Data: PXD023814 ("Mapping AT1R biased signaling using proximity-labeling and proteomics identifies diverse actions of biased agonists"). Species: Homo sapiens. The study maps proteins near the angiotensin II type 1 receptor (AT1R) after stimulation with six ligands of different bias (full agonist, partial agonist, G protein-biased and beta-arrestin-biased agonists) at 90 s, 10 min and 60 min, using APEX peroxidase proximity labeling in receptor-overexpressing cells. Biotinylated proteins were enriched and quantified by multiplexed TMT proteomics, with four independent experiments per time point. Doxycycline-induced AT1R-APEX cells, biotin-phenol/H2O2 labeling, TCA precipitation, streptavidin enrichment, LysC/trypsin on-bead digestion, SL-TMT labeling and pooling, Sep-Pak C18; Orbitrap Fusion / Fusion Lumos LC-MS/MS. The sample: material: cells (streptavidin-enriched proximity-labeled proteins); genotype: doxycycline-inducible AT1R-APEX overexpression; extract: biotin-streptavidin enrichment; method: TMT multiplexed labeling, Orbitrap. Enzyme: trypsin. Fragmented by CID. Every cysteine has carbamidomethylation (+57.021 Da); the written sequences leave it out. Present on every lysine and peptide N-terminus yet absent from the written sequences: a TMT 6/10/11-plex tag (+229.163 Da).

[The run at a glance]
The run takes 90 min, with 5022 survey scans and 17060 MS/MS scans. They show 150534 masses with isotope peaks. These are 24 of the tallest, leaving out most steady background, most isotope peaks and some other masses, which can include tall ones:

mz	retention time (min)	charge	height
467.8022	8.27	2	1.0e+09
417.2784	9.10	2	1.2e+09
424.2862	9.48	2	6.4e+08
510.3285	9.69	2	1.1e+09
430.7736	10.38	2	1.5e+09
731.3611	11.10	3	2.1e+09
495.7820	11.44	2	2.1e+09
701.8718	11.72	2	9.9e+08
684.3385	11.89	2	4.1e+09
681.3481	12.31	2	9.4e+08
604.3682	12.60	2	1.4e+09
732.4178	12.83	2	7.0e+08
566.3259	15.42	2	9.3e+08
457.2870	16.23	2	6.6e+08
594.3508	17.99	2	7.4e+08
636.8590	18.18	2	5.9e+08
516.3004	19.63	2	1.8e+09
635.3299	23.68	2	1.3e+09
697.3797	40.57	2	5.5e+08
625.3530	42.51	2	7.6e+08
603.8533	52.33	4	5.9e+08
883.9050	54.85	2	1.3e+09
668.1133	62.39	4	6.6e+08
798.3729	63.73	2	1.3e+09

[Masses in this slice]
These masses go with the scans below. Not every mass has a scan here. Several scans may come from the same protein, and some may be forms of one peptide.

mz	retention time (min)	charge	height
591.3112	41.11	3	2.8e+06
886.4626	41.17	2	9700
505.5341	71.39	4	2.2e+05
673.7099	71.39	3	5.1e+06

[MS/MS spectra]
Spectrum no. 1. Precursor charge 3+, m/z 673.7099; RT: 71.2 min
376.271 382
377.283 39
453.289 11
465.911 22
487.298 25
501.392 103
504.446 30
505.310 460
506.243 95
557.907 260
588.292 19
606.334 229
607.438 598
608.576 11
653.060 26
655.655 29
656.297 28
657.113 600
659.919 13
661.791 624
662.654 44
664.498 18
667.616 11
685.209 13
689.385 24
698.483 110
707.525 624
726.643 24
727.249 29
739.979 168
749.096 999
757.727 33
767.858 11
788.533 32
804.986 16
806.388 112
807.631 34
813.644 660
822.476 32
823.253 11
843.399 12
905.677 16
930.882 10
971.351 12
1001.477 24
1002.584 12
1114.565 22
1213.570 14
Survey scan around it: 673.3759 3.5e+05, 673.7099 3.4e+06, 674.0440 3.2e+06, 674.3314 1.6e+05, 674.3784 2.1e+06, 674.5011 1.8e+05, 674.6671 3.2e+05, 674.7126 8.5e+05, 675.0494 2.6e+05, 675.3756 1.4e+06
Fragment ions: 376.27 = y1 | 505.31 = y2 | 1001.48 = b8 | 1114.57 = b9 | 487.30 = y2-H2O | 689.39 = y4-H2O
Match: GWGEAAEALVVTTEK
P(correct): 0.90

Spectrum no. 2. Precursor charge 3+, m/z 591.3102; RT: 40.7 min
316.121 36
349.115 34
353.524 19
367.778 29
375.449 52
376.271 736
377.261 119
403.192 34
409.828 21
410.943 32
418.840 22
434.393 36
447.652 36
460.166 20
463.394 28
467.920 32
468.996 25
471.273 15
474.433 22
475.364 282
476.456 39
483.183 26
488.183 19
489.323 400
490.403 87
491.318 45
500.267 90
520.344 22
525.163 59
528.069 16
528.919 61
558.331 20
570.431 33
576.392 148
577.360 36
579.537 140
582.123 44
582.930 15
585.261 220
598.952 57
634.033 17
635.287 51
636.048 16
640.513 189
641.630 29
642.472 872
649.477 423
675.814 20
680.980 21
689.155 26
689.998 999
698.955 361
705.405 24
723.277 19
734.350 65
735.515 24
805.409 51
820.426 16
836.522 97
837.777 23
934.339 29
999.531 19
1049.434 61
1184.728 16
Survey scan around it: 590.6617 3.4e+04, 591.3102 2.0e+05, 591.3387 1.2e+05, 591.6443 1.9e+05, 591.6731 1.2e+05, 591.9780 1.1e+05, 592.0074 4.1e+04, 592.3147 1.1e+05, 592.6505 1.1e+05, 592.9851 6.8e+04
Fragment ions: 376.27 = y1 | 576.39 = y3 | 635.29 = b3 | 734.35 = b4 | 805.41 = b5 | 1049.43 = b7
Match: NCMVAEDFTVK
P(correct): 0.99

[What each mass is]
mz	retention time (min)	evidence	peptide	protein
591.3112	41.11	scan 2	NCMVAEDFTVK	IGF1R
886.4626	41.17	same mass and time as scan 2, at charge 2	NCMVAEDFTVK	IGF1R
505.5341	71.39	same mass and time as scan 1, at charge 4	GWGEAAEALVVTTEK	SDK2
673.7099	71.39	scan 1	GWGEAAEALVVTTEK	SDK2